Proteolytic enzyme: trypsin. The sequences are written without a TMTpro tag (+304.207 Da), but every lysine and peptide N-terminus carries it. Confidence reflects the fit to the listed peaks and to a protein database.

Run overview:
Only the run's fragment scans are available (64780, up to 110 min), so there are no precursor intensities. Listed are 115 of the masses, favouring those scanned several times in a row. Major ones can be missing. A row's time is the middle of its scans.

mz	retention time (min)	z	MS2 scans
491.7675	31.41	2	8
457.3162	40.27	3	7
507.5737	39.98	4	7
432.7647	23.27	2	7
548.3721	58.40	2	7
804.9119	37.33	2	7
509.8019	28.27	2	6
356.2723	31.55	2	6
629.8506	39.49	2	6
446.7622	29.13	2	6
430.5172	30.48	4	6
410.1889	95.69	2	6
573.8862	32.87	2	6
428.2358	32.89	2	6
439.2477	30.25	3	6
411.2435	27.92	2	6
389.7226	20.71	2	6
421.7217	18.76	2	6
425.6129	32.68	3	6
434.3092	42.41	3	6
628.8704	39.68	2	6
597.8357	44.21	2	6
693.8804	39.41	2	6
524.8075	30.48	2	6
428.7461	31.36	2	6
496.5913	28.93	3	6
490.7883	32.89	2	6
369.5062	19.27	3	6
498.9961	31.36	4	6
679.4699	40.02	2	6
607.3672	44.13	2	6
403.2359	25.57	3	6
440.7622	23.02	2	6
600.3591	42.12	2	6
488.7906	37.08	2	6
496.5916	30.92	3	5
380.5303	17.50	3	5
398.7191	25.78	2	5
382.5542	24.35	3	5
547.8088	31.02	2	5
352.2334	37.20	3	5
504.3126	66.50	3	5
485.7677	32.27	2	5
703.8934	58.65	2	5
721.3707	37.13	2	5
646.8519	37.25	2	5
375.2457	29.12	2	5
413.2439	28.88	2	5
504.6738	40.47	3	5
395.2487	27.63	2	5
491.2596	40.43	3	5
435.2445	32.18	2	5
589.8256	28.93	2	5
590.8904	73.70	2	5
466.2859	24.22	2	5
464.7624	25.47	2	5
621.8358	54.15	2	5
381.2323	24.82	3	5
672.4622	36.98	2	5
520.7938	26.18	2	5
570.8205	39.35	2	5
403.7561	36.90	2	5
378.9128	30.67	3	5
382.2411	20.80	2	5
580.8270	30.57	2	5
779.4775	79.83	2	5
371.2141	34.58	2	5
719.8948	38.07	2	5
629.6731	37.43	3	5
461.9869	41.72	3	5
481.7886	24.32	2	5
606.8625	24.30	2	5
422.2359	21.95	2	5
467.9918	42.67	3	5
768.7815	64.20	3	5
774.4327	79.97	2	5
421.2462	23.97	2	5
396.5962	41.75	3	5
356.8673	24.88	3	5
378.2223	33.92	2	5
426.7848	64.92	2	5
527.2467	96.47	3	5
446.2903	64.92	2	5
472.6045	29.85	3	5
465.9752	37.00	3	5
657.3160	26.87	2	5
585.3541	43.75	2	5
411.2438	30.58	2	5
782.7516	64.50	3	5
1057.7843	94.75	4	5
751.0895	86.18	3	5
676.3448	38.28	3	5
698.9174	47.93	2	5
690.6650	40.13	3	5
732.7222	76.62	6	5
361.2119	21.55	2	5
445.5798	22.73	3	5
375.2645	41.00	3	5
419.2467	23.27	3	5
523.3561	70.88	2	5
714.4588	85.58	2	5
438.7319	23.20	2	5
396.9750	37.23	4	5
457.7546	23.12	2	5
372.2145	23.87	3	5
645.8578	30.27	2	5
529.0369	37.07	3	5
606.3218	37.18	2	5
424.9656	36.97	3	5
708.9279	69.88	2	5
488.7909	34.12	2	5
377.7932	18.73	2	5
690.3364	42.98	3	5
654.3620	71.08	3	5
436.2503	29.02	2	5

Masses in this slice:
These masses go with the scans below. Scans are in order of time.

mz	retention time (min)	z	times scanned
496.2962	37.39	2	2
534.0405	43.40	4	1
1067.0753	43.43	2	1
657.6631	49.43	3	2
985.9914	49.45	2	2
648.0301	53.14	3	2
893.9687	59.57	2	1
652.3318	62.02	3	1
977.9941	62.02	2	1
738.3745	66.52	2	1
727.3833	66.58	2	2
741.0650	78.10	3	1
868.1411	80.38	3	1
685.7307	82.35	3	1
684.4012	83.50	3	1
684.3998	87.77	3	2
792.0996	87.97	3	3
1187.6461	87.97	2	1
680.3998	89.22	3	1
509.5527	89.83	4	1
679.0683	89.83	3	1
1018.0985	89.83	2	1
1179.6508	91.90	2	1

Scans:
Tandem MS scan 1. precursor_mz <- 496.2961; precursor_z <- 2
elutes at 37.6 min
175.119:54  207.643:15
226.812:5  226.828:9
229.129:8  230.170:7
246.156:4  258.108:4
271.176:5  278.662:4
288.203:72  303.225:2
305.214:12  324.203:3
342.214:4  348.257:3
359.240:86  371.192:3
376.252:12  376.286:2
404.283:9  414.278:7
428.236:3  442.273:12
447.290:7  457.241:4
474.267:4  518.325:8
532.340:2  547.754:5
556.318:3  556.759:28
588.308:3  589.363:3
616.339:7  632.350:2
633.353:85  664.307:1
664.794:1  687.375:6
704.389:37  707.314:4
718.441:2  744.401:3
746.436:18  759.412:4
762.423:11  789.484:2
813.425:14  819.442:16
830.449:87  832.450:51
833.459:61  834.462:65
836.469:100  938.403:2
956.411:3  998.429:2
Best candidate: AAADLAR
Match confidence: 98%
Runners-up: n/a
Assignments:
175.119 → y1
246.156 → y2
359.240 → y3
474.267 → y4
616.339 → y6
376.252 → b1
447.290 → b2
518.325 → b3
633.353 → b4
746.436 → b5
229.129 → y2-NH3
342.214 → y3-NH3
457.241 → y4-NH3
348.257 → a1
718.441 → a5
258.108 → AAD internal
371.192 → AADL internal
305.214 → cleaved tag

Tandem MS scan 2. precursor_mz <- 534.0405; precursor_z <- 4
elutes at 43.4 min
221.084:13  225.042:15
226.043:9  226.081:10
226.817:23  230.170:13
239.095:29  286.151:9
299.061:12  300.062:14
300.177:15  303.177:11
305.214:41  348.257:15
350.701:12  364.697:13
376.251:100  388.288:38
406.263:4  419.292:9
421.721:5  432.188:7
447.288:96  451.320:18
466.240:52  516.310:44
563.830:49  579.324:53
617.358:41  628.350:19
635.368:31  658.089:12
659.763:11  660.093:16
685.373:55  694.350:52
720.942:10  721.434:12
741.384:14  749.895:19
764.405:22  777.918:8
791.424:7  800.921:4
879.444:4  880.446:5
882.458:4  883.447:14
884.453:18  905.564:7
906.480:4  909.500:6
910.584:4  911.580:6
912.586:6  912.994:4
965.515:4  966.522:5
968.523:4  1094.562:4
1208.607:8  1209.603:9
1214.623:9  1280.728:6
Best candidate: AASTENEKDLYQR
Match confidence: 99%
Runners-up: n/a
Assignments:
303.177 → y2
466.240 → y3
579.324 → y4
694.350 → y5
563.830 → y6++
628.350 → y7++
685.373 → y8++
749.895 → y9++
879.444 → y12++
376.251 → b1
447.288 → b2
635.368 → b4
764.405 → b5
777.918 → b9++
286.151 → y2-NH3
741.384 → y9-NH3++
516.310 → b3-H2O
617.358 → b4-H2O
348.257 → a1
419.292 → a2
791.424 → NEKD internal
305.214 → cleaved tag

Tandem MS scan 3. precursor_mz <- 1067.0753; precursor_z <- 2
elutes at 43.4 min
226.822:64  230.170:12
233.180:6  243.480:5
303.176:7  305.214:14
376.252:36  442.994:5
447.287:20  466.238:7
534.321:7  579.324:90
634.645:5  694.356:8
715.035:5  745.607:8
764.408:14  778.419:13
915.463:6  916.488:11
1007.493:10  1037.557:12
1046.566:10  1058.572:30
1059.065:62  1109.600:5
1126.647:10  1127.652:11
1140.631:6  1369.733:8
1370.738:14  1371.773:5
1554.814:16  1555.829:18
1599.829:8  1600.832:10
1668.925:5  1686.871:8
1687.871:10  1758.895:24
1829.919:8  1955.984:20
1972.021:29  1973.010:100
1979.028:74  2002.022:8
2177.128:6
Same neutral mass as scan 2, in a different charge state and at about the same time. Shared peaks include that scan's b1, b2, b5, y2, y3, y4 and y5.
Best candidate: AASTENEKDLYQR
Match confidence: 99%
Runners-up: n/a
Assignments:
303.176 → y2
466.238 → y3
579.324 → y4
694.356 → y5
1126.647 → y6
1369.733 → y8
1599.829 → y10
1686.871 → y11
376.252 → b1
447.287 → b2
534.321 → b3
764.408 → b5
1007.493 → b7
1554.814 → b9
1058.572 → p-NH3++
305.214 → cleaved tag
1059.065 → p-NH3++ isotope
1127.652 → y6 isotope
1370.738 → y8 isotope
1555.829 → b9 isotope
1600.832 → y10 isotope
1687.871 → y11 isotope

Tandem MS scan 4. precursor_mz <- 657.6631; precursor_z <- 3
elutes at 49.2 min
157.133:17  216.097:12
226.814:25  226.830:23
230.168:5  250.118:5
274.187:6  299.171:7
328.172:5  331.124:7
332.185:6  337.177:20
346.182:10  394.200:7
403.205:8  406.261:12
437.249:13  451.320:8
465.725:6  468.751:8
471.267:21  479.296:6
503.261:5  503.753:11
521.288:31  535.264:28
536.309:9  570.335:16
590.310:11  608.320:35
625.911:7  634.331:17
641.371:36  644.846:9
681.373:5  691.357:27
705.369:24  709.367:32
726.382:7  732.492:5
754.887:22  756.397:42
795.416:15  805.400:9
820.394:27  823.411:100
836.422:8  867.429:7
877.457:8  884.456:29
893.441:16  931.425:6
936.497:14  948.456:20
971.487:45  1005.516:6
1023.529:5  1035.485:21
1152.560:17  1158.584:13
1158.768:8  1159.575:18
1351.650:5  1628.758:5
Best candidate: TDSTNLSQDAVNM(+15.99)VR
Match confidence: 99%
Runners-up: n/a
Assignments:
274.187 → y2
535.264 → y4
634.331 → y5
705.369 → y6
820.394 → y7
948.456 → y8
1035.485 → y9
406.261 → b1
521.288 → b2
608.320 → b3
709.367 → b4
823.411 → b5
936.497 → b6
1023.529 → b7
471.267 → y4-CH4SO
570.335 → y5-CH4SO
641.371 → y6-CH4SO
756.397 → y7-CH4SO
884.456 → y8-CH4SO
931.425 → y8-NH3
465.725 → y8-H2O++
971.487 → y9-CH4SO
590.310 → b3-H2O
691.357 → b4-H2O
805.400 → b5-H2O
1005.516 → b7-H2O
681.373 → a4
795.416 → a5
216.097 → TN internal
331.124 → SQD internal

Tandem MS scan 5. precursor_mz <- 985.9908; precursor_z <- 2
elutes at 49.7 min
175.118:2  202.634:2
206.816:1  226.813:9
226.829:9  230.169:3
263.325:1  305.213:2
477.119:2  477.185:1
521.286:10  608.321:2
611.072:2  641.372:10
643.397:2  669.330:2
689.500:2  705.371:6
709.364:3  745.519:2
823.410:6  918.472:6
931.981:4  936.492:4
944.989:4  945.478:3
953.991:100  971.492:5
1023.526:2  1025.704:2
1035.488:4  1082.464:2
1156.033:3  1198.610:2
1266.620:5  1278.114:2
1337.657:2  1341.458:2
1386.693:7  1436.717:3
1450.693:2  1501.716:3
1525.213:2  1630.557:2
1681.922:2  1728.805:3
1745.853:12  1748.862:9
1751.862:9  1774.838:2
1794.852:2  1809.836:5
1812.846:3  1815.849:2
Same neutral mass as scan 4, at another charge. The peaks in common include that scan's b2, b3, b4, b5, b6, b7, y6 and y9.
Best candidate: TDSTNLSQDAVNM(+15.99)VR
Match confidence: 99%
Runners-up: n/a
Assignments:
175.118 → y1
705.371 → y6
1035.488 → y9
1450.693 → y13
521.286 → b2
608.321 → b3
709.364 → b4
823.410 → b5
936.492 → b6
1023.526 → b7
1266.620 → b9
1337.657 → b10
1436.717 → b11
641.372 → y6-CH4SO
971.492 → y9-CH4SO
1198.610 → y11-CH4SO
1386.693 → y13-CH4SO
1501.716 → y14-CH4SO
953.991 → p-CH4SO++
305.213 → cleaved tag

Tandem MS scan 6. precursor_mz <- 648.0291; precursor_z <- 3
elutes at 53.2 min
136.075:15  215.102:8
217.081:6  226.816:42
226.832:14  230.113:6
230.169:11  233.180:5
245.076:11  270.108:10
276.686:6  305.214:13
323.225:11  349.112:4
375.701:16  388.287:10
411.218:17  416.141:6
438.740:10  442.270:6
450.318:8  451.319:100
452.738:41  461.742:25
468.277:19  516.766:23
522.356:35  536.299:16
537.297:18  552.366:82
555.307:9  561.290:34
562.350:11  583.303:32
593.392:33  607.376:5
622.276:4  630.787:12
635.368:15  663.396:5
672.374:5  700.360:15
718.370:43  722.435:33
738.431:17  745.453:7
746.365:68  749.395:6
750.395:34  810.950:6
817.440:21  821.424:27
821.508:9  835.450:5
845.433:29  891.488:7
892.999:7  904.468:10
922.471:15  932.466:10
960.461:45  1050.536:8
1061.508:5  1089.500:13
Best candidate: GSSVDATQAVEAAK
Match confidence: 99%
Runners-up: n/a
Assignments:
451.319 → y1
522.356 → y2
593.392 → y3
722.435 → y4
821.508 → y5
536.299 → b3
635.368 → b4
750.395 → b5
821.424 → b6
922.471 → b7
1050.536 → b8
904.468 → b7-H2O
607.376 → a4
305.214 → cleaved tag

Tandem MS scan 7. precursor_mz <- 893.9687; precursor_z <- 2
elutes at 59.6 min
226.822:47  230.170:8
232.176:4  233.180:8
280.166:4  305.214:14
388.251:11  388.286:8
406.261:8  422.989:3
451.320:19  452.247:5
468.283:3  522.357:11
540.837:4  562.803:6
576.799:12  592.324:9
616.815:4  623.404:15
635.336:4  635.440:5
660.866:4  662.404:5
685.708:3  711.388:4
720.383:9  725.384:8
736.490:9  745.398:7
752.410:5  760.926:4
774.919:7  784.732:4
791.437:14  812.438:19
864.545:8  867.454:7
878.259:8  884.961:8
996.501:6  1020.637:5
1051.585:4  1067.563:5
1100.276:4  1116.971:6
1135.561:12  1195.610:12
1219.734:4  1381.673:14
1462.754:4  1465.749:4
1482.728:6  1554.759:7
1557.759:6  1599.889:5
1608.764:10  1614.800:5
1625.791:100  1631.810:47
Best candidate: TGEQFERPVTVGY
Match confidence: 99%
Runners-up: n/a
Assignments:
635.336 → y6
791.437 → y7
1195.610 → y10
1381.673 → y12
406.261 → b1
592.324 → b3
720.383 → b4
867.454 → b5
996.501 → b6
576.799 → b7++
725.384 → b10++
774.919 → b11++
1135.561 → b7-NH3
616.815 → b8-NH3++
884.961 → p-H2O++
305.214 → cleaved tag

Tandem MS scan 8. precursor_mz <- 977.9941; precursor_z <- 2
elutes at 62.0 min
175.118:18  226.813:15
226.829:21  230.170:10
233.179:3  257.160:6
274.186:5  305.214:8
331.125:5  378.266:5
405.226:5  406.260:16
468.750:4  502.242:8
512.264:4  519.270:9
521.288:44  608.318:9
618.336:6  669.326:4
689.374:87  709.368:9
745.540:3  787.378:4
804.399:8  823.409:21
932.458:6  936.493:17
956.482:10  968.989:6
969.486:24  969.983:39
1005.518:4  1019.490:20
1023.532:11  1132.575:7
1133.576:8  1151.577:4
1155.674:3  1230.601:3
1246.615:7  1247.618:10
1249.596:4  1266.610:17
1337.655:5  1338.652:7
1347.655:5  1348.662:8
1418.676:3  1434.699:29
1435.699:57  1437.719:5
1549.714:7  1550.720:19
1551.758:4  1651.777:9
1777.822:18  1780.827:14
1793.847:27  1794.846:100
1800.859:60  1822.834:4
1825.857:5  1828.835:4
Against scan 5, this peptide measures about 15.99 Da lighter. Recurring here: that scan's b3, b4, b5, b6, b7, b9, b10 and y1. Shifted by that mass: that scan's y6 to 689.374, y9 to 1019.490, y13 to 1434.699.
Best candidate: TDSTNLSQDAVNMVR
Match confidence: 99%
Runners-up: n/a
Assignments:
175.118 → y1
274.186 → y2
405.226 → y3
519.270 → y4
618.336 → y5
689.374 → y6
804.399 → y7
932.458 → y8
1019.490 → y9
1132.575 → y10
1246.615 → y11
1347.655 → y12
1434.699 → y13
1549.714 → y14
406.260 → b1
521.288 → b2
608.318 → b3
709.368 → b4
823.409 → b5
936.493 → b6
1023.532 → b7
1151.577 → b8
1266.610 → b9
1337.655 → b10
257.160 → y2-NH3
502.242 → y4-NH3
787.378 → y7-NH3
1005.518 → b7-H2O
1133.576 → b8-H2O
378.266 → a1
968.989 → p-H2O++
969.486 → p-NH3++
331.125 → SQD internal
305.214 → cleaved tag
969.983 → p-NH3++ isotope
1247.618 → y11 isotope
1338.652 → b10 isotope

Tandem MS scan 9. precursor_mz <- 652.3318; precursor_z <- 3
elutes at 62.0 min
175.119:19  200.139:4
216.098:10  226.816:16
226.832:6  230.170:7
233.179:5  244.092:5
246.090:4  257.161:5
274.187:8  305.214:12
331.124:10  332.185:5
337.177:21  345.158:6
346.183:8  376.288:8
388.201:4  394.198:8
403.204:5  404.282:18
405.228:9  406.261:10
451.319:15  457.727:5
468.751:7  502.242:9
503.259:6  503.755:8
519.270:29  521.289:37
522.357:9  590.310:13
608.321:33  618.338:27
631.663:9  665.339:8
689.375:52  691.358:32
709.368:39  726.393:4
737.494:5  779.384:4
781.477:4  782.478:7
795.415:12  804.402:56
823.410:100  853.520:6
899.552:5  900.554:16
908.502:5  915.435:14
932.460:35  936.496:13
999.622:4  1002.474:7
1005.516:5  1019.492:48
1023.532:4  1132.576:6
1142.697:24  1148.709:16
The same neutral mass as scan 8, in a different charge state and at about the same time. Recurring here: scan 8's y3, y4, y5, y6, y7, y8, y9 and y10.
Best candidate: TDSTNLSQDAVNMVR
Match confidence: 99%
Runners-up: n/a
Assignments:
175.119 → y1
274.187 → y2
405.228 → y3
519.270 → y4
618.338 → y5
689.375 → y6
804.402 → y7
932.460 → y8
1019.492 → y9
1132.576 → y10
406.261 → b1
521.289 → b2
608.321 → b3
709.368 → b4
823.410 → b5
936.496 → b6
1023.532 → b7
257.161 → y2-NH3
388.201 → y3-NH3
502.242 → y4-NH3
915.435 → y8-NH3
457.727 → y8-H2O++
1002.474 → y9-NH3
590.310 → b3-H2O
691.358 → b4-H2O
1005.516 → b7-H2O
795.415 → a5
908.502 → a6
216.098 → TN internal
244.092 → QD internal
246.090 → NM internal
331.124 → SQD internal
345.158 → VNM internal
305.214 → cleaved tag

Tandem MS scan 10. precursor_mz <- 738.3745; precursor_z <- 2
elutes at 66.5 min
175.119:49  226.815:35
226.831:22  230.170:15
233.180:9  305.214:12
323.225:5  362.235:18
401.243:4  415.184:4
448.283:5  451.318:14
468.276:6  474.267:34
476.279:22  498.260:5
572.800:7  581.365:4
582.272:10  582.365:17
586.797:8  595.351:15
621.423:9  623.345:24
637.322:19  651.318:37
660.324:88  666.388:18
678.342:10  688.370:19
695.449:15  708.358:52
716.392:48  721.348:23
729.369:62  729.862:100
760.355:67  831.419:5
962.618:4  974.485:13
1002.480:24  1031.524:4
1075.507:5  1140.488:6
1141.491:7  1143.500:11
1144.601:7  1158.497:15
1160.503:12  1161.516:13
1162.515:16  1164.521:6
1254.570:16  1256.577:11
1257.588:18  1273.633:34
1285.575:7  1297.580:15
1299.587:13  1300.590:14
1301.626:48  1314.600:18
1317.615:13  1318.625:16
Best candidate: GNFDLEGLER plus a sodium ion in place of a proton (+21.982 Da), site not determined
Match confidence: 90%
Runners-up: n/a
Assignments:
175.119 → y1
474.267 → y4
716.392 → y6
362.235 → b1
476.279 → b2
623.345 → b3
760.355 → b4
1002.480 → b6
1301.626 → b9
448.283 → a2
595.351 → a3
974.485 → a6
1273.633 → a9
729.369 → p-H2O++
729.862 → p-NH3++
305.214 → cleaved tag

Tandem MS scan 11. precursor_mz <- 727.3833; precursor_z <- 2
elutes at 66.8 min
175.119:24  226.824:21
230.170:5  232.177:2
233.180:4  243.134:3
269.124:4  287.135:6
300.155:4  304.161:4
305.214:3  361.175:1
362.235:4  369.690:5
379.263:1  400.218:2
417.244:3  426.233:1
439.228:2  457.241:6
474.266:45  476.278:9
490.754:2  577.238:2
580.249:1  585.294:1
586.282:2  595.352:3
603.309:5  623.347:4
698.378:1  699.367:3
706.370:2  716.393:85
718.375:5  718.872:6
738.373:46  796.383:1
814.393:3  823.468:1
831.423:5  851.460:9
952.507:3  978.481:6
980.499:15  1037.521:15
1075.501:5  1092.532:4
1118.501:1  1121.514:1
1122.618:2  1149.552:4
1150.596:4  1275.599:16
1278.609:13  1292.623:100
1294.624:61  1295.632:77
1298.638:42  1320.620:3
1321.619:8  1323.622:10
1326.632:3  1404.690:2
Against scan 10, the neutral mass is about 21.98 Da lighter. Shared peaks include that scan's b1, b2, b3, y1, y4 and y6. Moved by the same mass: that scan's b4 to 738.373, b6 to 980.499.
Best candidate: GNFDLEGLER
Match confidence: 99%
Runners-up: n/a
Assignments:
175.119 → y1
304.161 → y2
417.244 → y3
474.266 → y4
603.309 → y5
716.393 → y6
831.423 → y7
978.481 → y8
1092.532 → y9
362.235 → b1
476.278 → b2
623.347 → b3
738.373 → b4
851.460 → b5
980.499 → b6
1037.521 → b7
1150.596 → b8
287.135 → y2-NH3
400.218 → y3-NH3
457.241 → y4-NH3
585.294 → y5-H2O
586.282 → y5-NH3
698.378 → y6-H2O
699.367 → y6-NH3
814.393 → y7-NH3
1075.501 → y9-NH3
595.352 → a3
952.507 → a6
718.375 → p-H2O++
718.872 → p-NH3++
243.134 → LE internal
300.155 → LEG internal
305.214 → cleaved tag

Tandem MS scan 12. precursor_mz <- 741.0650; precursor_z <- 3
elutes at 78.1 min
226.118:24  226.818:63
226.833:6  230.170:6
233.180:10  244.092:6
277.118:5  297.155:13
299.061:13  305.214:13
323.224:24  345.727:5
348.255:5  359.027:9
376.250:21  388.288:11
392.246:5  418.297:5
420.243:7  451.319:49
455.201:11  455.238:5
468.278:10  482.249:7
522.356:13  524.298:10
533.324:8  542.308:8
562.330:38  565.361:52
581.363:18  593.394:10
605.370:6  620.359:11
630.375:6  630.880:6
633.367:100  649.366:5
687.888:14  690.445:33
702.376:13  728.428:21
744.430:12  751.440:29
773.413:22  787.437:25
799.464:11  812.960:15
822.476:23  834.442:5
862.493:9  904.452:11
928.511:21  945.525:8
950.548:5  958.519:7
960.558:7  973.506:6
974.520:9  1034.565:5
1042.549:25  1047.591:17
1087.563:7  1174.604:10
Best candidate: AWAPGWNSPQAWNK
Match confidence: 99%
Runners-up: n/a
Assignments:
451.319 → y1
565.361 → y2
751.440 → y3
822.476 → y4
1047.591 → y6
524.298 → y6++
376.250 → b1
562.330 → b2
633.367 → b3
787.437 → b5
1087.563 → b7
1174.604 → b8
348.255 → a1
605.370 → a3
226.118 → PQ internal
297.155 → PQA internal
455.201 → PGWN internal
305.214 → cleaved tag

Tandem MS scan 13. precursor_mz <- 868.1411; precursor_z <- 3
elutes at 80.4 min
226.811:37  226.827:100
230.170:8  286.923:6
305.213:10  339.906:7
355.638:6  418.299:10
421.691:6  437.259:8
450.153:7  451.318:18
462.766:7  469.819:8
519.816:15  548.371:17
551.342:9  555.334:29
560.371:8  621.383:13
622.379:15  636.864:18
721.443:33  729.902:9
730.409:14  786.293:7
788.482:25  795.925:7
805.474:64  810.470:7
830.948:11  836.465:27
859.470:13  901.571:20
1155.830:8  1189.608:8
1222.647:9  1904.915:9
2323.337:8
Best candidate: LAALDLHAYWMAHPQEK
Match confidence: 99%
Runners-up: n/a
Assignments:
451.318 → y1
805.474 → y4
418.299 → b1
560.371 → b3
788.482 → b5
901.571 → b6
519.816 → b7++
555.334 → b8++
636.864 → b9++
729.902 → b10++
830.948 → b12++
462.766 → y5-H2O++
305.213 → cleaved tag
730.409 → b10++ isotope

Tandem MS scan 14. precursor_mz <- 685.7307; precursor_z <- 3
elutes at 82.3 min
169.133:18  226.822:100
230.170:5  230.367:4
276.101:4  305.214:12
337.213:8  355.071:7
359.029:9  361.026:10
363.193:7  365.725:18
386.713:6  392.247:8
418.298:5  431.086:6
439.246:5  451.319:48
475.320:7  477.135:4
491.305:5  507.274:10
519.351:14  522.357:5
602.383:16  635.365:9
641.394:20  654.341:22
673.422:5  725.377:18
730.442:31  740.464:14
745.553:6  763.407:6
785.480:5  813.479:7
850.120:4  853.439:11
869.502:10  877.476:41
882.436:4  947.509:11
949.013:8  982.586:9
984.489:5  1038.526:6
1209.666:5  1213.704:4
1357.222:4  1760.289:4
Best candidate: SPIAGM(+15.99)PVLEVW(+3.99)K
Match confidence: 90%
Runners-up: n/a
Assignments:
451.319 → y1
641.394 → y2
740.464 → y3
869.502 → y4
982.586 → y5
392.247 → b1
602.383 → b3
673.422 → b4
730.442 → b5
877.476 → b6
813.479 → b6-CH4SO
276.101 → AGM(+15.99) internal
305.214 → cleaved tag

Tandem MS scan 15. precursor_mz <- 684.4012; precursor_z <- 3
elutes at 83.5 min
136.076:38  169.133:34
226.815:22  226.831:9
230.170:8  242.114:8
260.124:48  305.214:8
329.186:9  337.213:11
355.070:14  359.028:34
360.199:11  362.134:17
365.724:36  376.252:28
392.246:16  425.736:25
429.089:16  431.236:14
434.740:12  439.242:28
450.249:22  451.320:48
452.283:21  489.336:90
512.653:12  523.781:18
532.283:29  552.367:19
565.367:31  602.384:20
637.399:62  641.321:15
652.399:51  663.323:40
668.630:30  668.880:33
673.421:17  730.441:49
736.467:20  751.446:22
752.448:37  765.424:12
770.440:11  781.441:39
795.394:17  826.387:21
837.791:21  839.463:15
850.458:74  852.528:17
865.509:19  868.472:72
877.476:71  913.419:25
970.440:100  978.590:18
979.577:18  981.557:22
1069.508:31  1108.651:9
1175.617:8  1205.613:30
Against scan 14, this peptide measures about 3.99 Da lighter. The peaks in common include scan 14's b1, b3, b4, b5, b6 and y1. Shifted by that mass: that scan's y2 to 637.399, y3 to 736.467, y4 to 865.509, y5 to 978.590.
Best candidate: SPIAGM(+15.99)PVLEVWK
Match confidence: 99%
Runners-up: n/a
Assignments:
451.320 → y1
637.399 → y2
736.467 → y3
865.509 → y4
978.590 → y5
392.246 → b1
602.384 → b3
673.421 → b4
730.441 → b5
877.476 → b6
305.214 → cleaved tag
Likely interfering peptide: AIYESLVGSYMTAGQR/3 at m/z 684.02, with y3 360.199, y4 431.236, b2 489.336, y5 532.283, b3 652.399, y6 663.323, b4 781.441, y7 826.387, b5 868.472, y8 913.419, y9 970.440, b6 981.557, y10 1069.508

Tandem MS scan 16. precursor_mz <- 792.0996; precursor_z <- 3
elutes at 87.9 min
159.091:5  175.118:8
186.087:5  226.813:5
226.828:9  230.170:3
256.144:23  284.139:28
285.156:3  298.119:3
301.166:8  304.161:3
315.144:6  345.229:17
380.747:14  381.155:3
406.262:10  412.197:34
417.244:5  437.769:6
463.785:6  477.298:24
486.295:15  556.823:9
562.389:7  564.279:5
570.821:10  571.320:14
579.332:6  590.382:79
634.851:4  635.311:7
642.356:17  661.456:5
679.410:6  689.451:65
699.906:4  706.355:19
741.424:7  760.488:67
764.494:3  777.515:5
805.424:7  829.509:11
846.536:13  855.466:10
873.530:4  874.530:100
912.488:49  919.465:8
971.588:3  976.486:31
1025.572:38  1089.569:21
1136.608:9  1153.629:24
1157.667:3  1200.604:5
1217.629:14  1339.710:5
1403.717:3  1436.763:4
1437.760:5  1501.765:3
Best candidate: TALVANPWQLGNVAAM(+15.99)LER
Match confidence: 99%
Runners-up: n/a
Assignments:
175.118 → y1
304.161 → y2
417.244 → y3
564.279 → y4
635.311 → y5
706.355 → y6
805.424 → y7
919.465 → y8
976.486 → y9
1089.569 → y10
1217.629 → y11
1403.717 → y12
406.262 → b1
477.298 → b2
590.382 → b3
689.451 → b4
760.488 → b5
874.530 → b6
971.588 → b7
1157.667 → b8
571.320 → y5-CH4SO
642.356 → y6-CH4SO
741.424 → y7-CH4SO
855.466 → y8-CH4SO
912.488 → y9-CH4SO
1025.572 → y10-CH4SO
1153.629 → y11-CH4SO
1200.604 → y11-NH3
1339.710 → y12-CH4SO
1436.763 → y13-CH4SO
562.389 → a3
661.456 → a4
846.536 → a6
186.087 → AN internal
256.144 → PW-CO internal
284.139 → PW internal
285.156 → VAN internal
315.144 → WQ internal
412.197 → PWQ internal
159.091 → W immonium
1437.760 → y13-CH4SO isotope

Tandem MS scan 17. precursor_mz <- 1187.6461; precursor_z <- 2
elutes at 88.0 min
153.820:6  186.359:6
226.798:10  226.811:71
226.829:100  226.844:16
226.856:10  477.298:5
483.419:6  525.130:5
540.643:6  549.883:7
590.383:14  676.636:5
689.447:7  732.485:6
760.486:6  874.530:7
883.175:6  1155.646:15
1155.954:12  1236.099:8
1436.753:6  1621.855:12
Same neutral mass as scan 16, at another charge and at about the same time. The peaks in common include scan 16's b2, b3, b4, b5 and b6.
Best candidate: TALVANPWQLGNVAAM(+15.99)LER
Match confidence: 90%
Runners-up: n/a
Assignments:
477.298 → b2
590.383 → b3
689.447 → b4
760.486 → b5
874.530 → b6
1436.753 → y13-CH4SO
1155.646 → p-CH4SO++

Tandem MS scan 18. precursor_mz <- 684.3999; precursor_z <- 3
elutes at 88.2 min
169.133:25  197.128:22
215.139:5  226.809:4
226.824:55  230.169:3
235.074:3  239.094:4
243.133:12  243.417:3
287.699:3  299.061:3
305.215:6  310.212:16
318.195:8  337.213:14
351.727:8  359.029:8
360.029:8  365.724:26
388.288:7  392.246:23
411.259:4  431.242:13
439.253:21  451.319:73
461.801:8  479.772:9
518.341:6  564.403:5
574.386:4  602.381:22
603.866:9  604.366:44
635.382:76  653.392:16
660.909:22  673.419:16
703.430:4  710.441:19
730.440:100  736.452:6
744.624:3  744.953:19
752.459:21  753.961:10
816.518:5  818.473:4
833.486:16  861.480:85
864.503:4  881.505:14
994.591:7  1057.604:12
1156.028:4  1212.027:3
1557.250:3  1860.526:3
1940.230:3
Same precursor as scan 15, but 5 min later. A modification may sit on another residue here, which would move the fragments between the two sites. Recurring here: scan 15's b1, b3, b4, b5 and y1.
Best candidate: SPIAGMPVLEVW(+15.99)K
Match confidence: 90%
Runners-up: n/a
Assignments:
451.319 → y1
653.392 → y2
752.459 → y3
881.505 → y4
994.591 → y5
392.246 → b1
602.381 → b3
673.419 → b4
730.440 → b5
861.480 → b6
1057.604 → b8
635.382 → y2-H2O
574.386 → a3
833.486 → a6
169.133 → PV-CO internal
197.128 → PV internal
215.139 → LE-CO internal
243.133 → LE internal
310.212 → PVL internal
439.253 → PVLE internal
305.215 → cleaved tag

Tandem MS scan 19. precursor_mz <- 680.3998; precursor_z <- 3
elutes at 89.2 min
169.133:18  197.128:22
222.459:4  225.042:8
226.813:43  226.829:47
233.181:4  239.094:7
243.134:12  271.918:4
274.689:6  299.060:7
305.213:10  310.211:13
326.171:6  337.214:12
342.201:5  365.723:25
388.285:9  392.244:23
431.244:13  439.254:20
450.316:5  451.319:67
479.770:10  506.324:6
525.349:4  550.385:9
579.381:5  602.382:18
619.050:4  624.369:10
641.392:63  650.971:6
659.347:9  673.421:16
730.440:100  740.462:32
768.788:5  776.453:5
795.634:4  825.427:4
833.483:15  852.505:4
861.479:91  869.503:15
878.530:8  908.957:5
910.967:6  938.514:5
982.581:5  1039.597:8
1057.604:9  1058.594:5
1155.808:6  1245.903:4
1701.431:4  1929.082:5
Relative to scan 14, this peptide measures about 15.99 Da lighter. The peaks in common include that scan's b3, b4, b5, y1, y2, y3, y4 and y5. Moved by the same mass: that scan's b6 to 861.479.
Best candidate: SPIAGMPVLEVW(+3.99)K
Match confidence: 90%
Runners-up: n/a
Assignments:
451.319 → y1
641.392 → y2
740.462 → y3
869.503 → y4
982.581 → y5
392.244 → b1
602.382 → b3
673.421 → b4
730.440 → b5
861.479 → b6
1057.604 → b8
624.369 → y2-NH3
1039.597 → b8-H2O
833.483 → a6
169.133 → PV-CO internal
197.128 → PV internal
243.134 → LE internal
310.211 → PVL internal
342.201 → VLE internal
439.254 → PVLE internal
305.213 → cleaved tag

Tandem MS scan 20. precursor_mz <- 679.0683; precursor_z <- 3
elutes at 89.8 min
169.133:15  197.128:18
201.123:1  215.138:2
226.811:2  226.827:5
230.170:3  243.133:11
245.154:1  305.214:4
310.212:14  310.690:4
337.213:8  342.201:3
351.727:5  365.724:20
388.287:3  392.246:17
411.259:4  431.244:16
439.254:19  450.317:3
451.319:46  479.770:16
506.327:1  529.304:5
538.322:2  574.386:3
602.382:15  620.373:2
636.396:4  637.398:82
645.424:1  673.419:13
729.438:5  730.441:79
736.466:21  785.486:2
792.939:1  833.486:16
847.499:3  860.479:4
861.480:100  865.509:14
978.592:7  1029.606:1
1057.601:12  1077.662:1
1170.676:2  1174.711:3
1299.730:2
Compared with scan 19, the neutral mass is about 3.99 Da lighter. Shared peaks include scan 19's b1, b3, b4, b5, b6, b8 and y1. Shifted by that mass: that scan's y2 to 637.398, y3 to 736.466, y4 to 865.509, y5 to 978.592.
Best candidate: SPIAGMPVLEVWK
Match confidence: 99%
Runners-up: n/a
Assignments:
451.319 → y1
637.398 → y2
736.466 → y3
865.509 → y4
978.592 → y5
1077.662 → y6
1174.711 → y7
392.246 → b1
602.382 → b3
673.419 → b4
730.441 → b5
861.480 → b6
1057.601 → b8
1170.676 → b9
1299.730 → b10
620.373 → y2-NH3
310.690 → y2-NH3++
847.499 → y4-H2O
574.386 → a3
645.424 → a4
833.486 → a6
1029.606 → a8
169.133 → PV-CO internal
197.128 → PV internal
215.138 → LE-CO internal
243.133 → LE internal
310.212 → PVL internal
342.201 → VLE internal
439.254 → PVLE internal
538.322 → PVLEV internal
305.214 → cleaved tag

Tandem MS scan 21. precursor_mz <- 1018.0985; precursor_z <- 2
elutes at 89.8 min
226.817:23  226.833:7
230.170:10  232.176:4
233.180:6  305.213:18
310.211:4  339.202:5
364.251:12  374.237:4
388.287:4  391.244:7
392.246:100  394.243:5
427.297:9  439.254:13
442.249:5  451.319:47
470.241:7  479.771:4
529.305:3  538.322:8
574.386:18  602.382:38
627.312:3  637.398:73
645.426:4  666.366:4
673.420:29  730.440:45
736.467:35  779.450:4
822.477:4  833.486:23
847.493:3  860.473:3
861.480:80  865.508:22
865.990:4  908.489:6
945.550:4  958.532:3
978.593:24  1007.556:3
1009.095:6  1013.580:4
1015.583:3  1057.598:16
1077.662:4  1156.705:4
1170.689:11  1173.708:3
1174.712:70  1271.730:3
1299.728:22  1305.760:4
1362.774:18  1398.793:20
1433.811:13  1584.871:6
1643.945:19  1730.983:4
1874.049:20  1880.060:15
Same neutral mass as scan 20, at another charge and at about the same time. The peaks in common include scan 20's b10, y1, y2, y3, y4, y5, y6 and y7.
Best candidate: SPIAGMPVLEVWK
Match confidence: 99%
Runners-up: n/a
Assignments:
451.319 → y1
637.398 → y2
736.467 → y3
865.508 → y4
978.593 → y5
1077.662 → y6
1174.712 → y7
1305.760 → y8
1362.774 → y9
1433.811 → y10
1643.945 → y12
822.477 → y12++
392.246 → b1
602.382 → b3
673.420 → b4
730.440 → b5
861.480 → b6
958.532 → b7
1057.598 → b8
1170.689 → b9
1299.728 → b10
1398.793 → b11
1584.871 → b12
847.493 → y4-H2O
1156.705 → y7-H2O
364.251 → a1
574.386 → a3
645.426 → a4
833.486 → a6
1271.730 → a10
1009.095 → p-H2O++
310.211 → PVL internal
339.202 → PIAG internal
439.254 → PVLE internal
470.241 → PIAGM internal
538.322 → PVLEV internal
305.213 → cleaved tag

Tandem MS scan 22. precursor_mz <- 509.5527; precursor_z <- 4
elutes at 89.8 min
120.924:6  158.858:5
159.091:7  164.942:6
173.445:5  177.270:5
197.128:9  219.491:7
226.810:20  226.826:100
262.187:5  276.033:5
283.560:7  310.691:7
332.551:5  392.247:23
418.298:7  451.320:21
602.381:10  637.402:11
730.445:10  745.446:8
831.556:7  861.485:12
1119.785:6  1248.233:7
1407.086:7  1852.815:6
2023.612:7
Same neutral mass as scan 21, at another charge and at about the same time. Shared peaks include scan 21's b1, b3, b5, b6, y1 and y2.
Best candidate: SPIAGMPVLEVWK
Match confidence: 99%
Runners-up: n/a
Assignments:
451.320 → y1
637.402 → y2
392.247 → b1
602.381 → b3
730.445 → b5
861.485 → b6
310.691 → y2-NH3++
159.091 → W immonium

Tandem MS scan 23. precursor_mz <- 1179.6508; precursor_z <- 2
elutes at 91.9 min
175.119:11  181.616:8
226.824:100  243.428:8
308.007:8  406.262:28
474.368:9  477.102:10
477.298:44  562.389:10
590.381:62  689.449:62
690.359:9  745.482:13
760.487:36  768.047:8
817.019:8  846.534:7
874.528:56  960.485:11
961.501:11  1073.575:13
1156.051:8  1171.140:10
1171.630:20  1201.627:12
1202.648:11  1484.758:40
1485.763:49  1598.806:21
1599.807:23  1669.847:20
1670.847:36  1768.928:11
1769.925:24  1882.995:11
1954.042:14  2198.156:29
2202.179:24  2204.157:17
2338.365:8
Compared with scan 16, this peptide measures about 15.99 Da lighter. Recurring here: that scan's b1, b2, b3, b4, b5, b6 and y1. Shifted by that mass: that scan's y6 to 690.359, y9 to 960.485, y10 to 1073.575, y11 to 1201.627.
Best candidate: TALVANPWQLGNVAAMLER
Match confidence: 99%
Runners-up: n/a
Assignments:
175.119 → y1
690.359 → y6
960.485 → y9
1073.575 → y10
1201.627 → y11
1484.758 → y13
1598.806 → y14
1669.847 → y15
1768.928 → y16
406.262 → b1
477.298 → b2
590.381 → b3
689.449 → b4
760.487 → b5
874.528 → b6
562.389 → a3
846.534 → a6
1171.140 → p-NH3++
1485.763 → y13 isotope
1599.807 → y14 isotope
1670.847 → y15 isotope

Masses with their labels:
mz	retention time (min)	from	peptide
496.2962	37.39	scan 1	AAADLAR
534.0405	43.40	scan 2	AASTENEKDLYQR
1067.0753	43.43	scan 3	AASTENEKDLYQR
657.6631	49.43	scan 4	TDSTNLSQDAVNM(+15.99)VR
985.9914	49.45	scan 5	TDSTNLSQDAVNM(+15.99)VR
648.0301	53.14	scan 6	GSSVDATQAVEAAK
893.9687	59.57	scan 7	TGEQFERPVTVGY
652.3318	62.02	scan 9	TDSTNLSQDAVNMVR
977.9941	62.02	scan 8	TDSTNLSQDAVNMVR
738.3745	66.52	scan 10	GNFDLEGLER plus a sodium ion in place of a proton (+21.982 Da), site not determined
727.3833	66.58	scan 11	GNFDLEGLER
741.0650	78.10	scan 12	AWAPGWNSPQAWNK
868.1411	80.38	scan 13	LAALDLHAYWMAHPQEK
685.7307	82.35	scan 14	SPIAGM(+15.99)PVLEVW(+3.99)K
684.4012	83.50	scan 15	SPIAGM(+15.99)PVLEVWK
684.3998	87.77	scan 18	SPIAGMPVLEVW(+15.99)K
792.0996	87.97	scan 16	TALVANPWQLGNVAAM(+15.99)LER
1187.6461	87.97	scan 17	TALVANPWQLGNVAAM(+15.99)LER
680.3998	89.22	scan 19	SPIAGMPVLEVW(+3.99)K
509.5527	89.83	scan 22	SPIAGMPVLEVWK
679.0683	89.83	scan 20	SPIAGMPVLEVWK
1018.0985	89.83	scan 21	SPIAGMPVLEVWK
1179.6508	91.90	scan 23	TALVANPWQLGNVAAMLER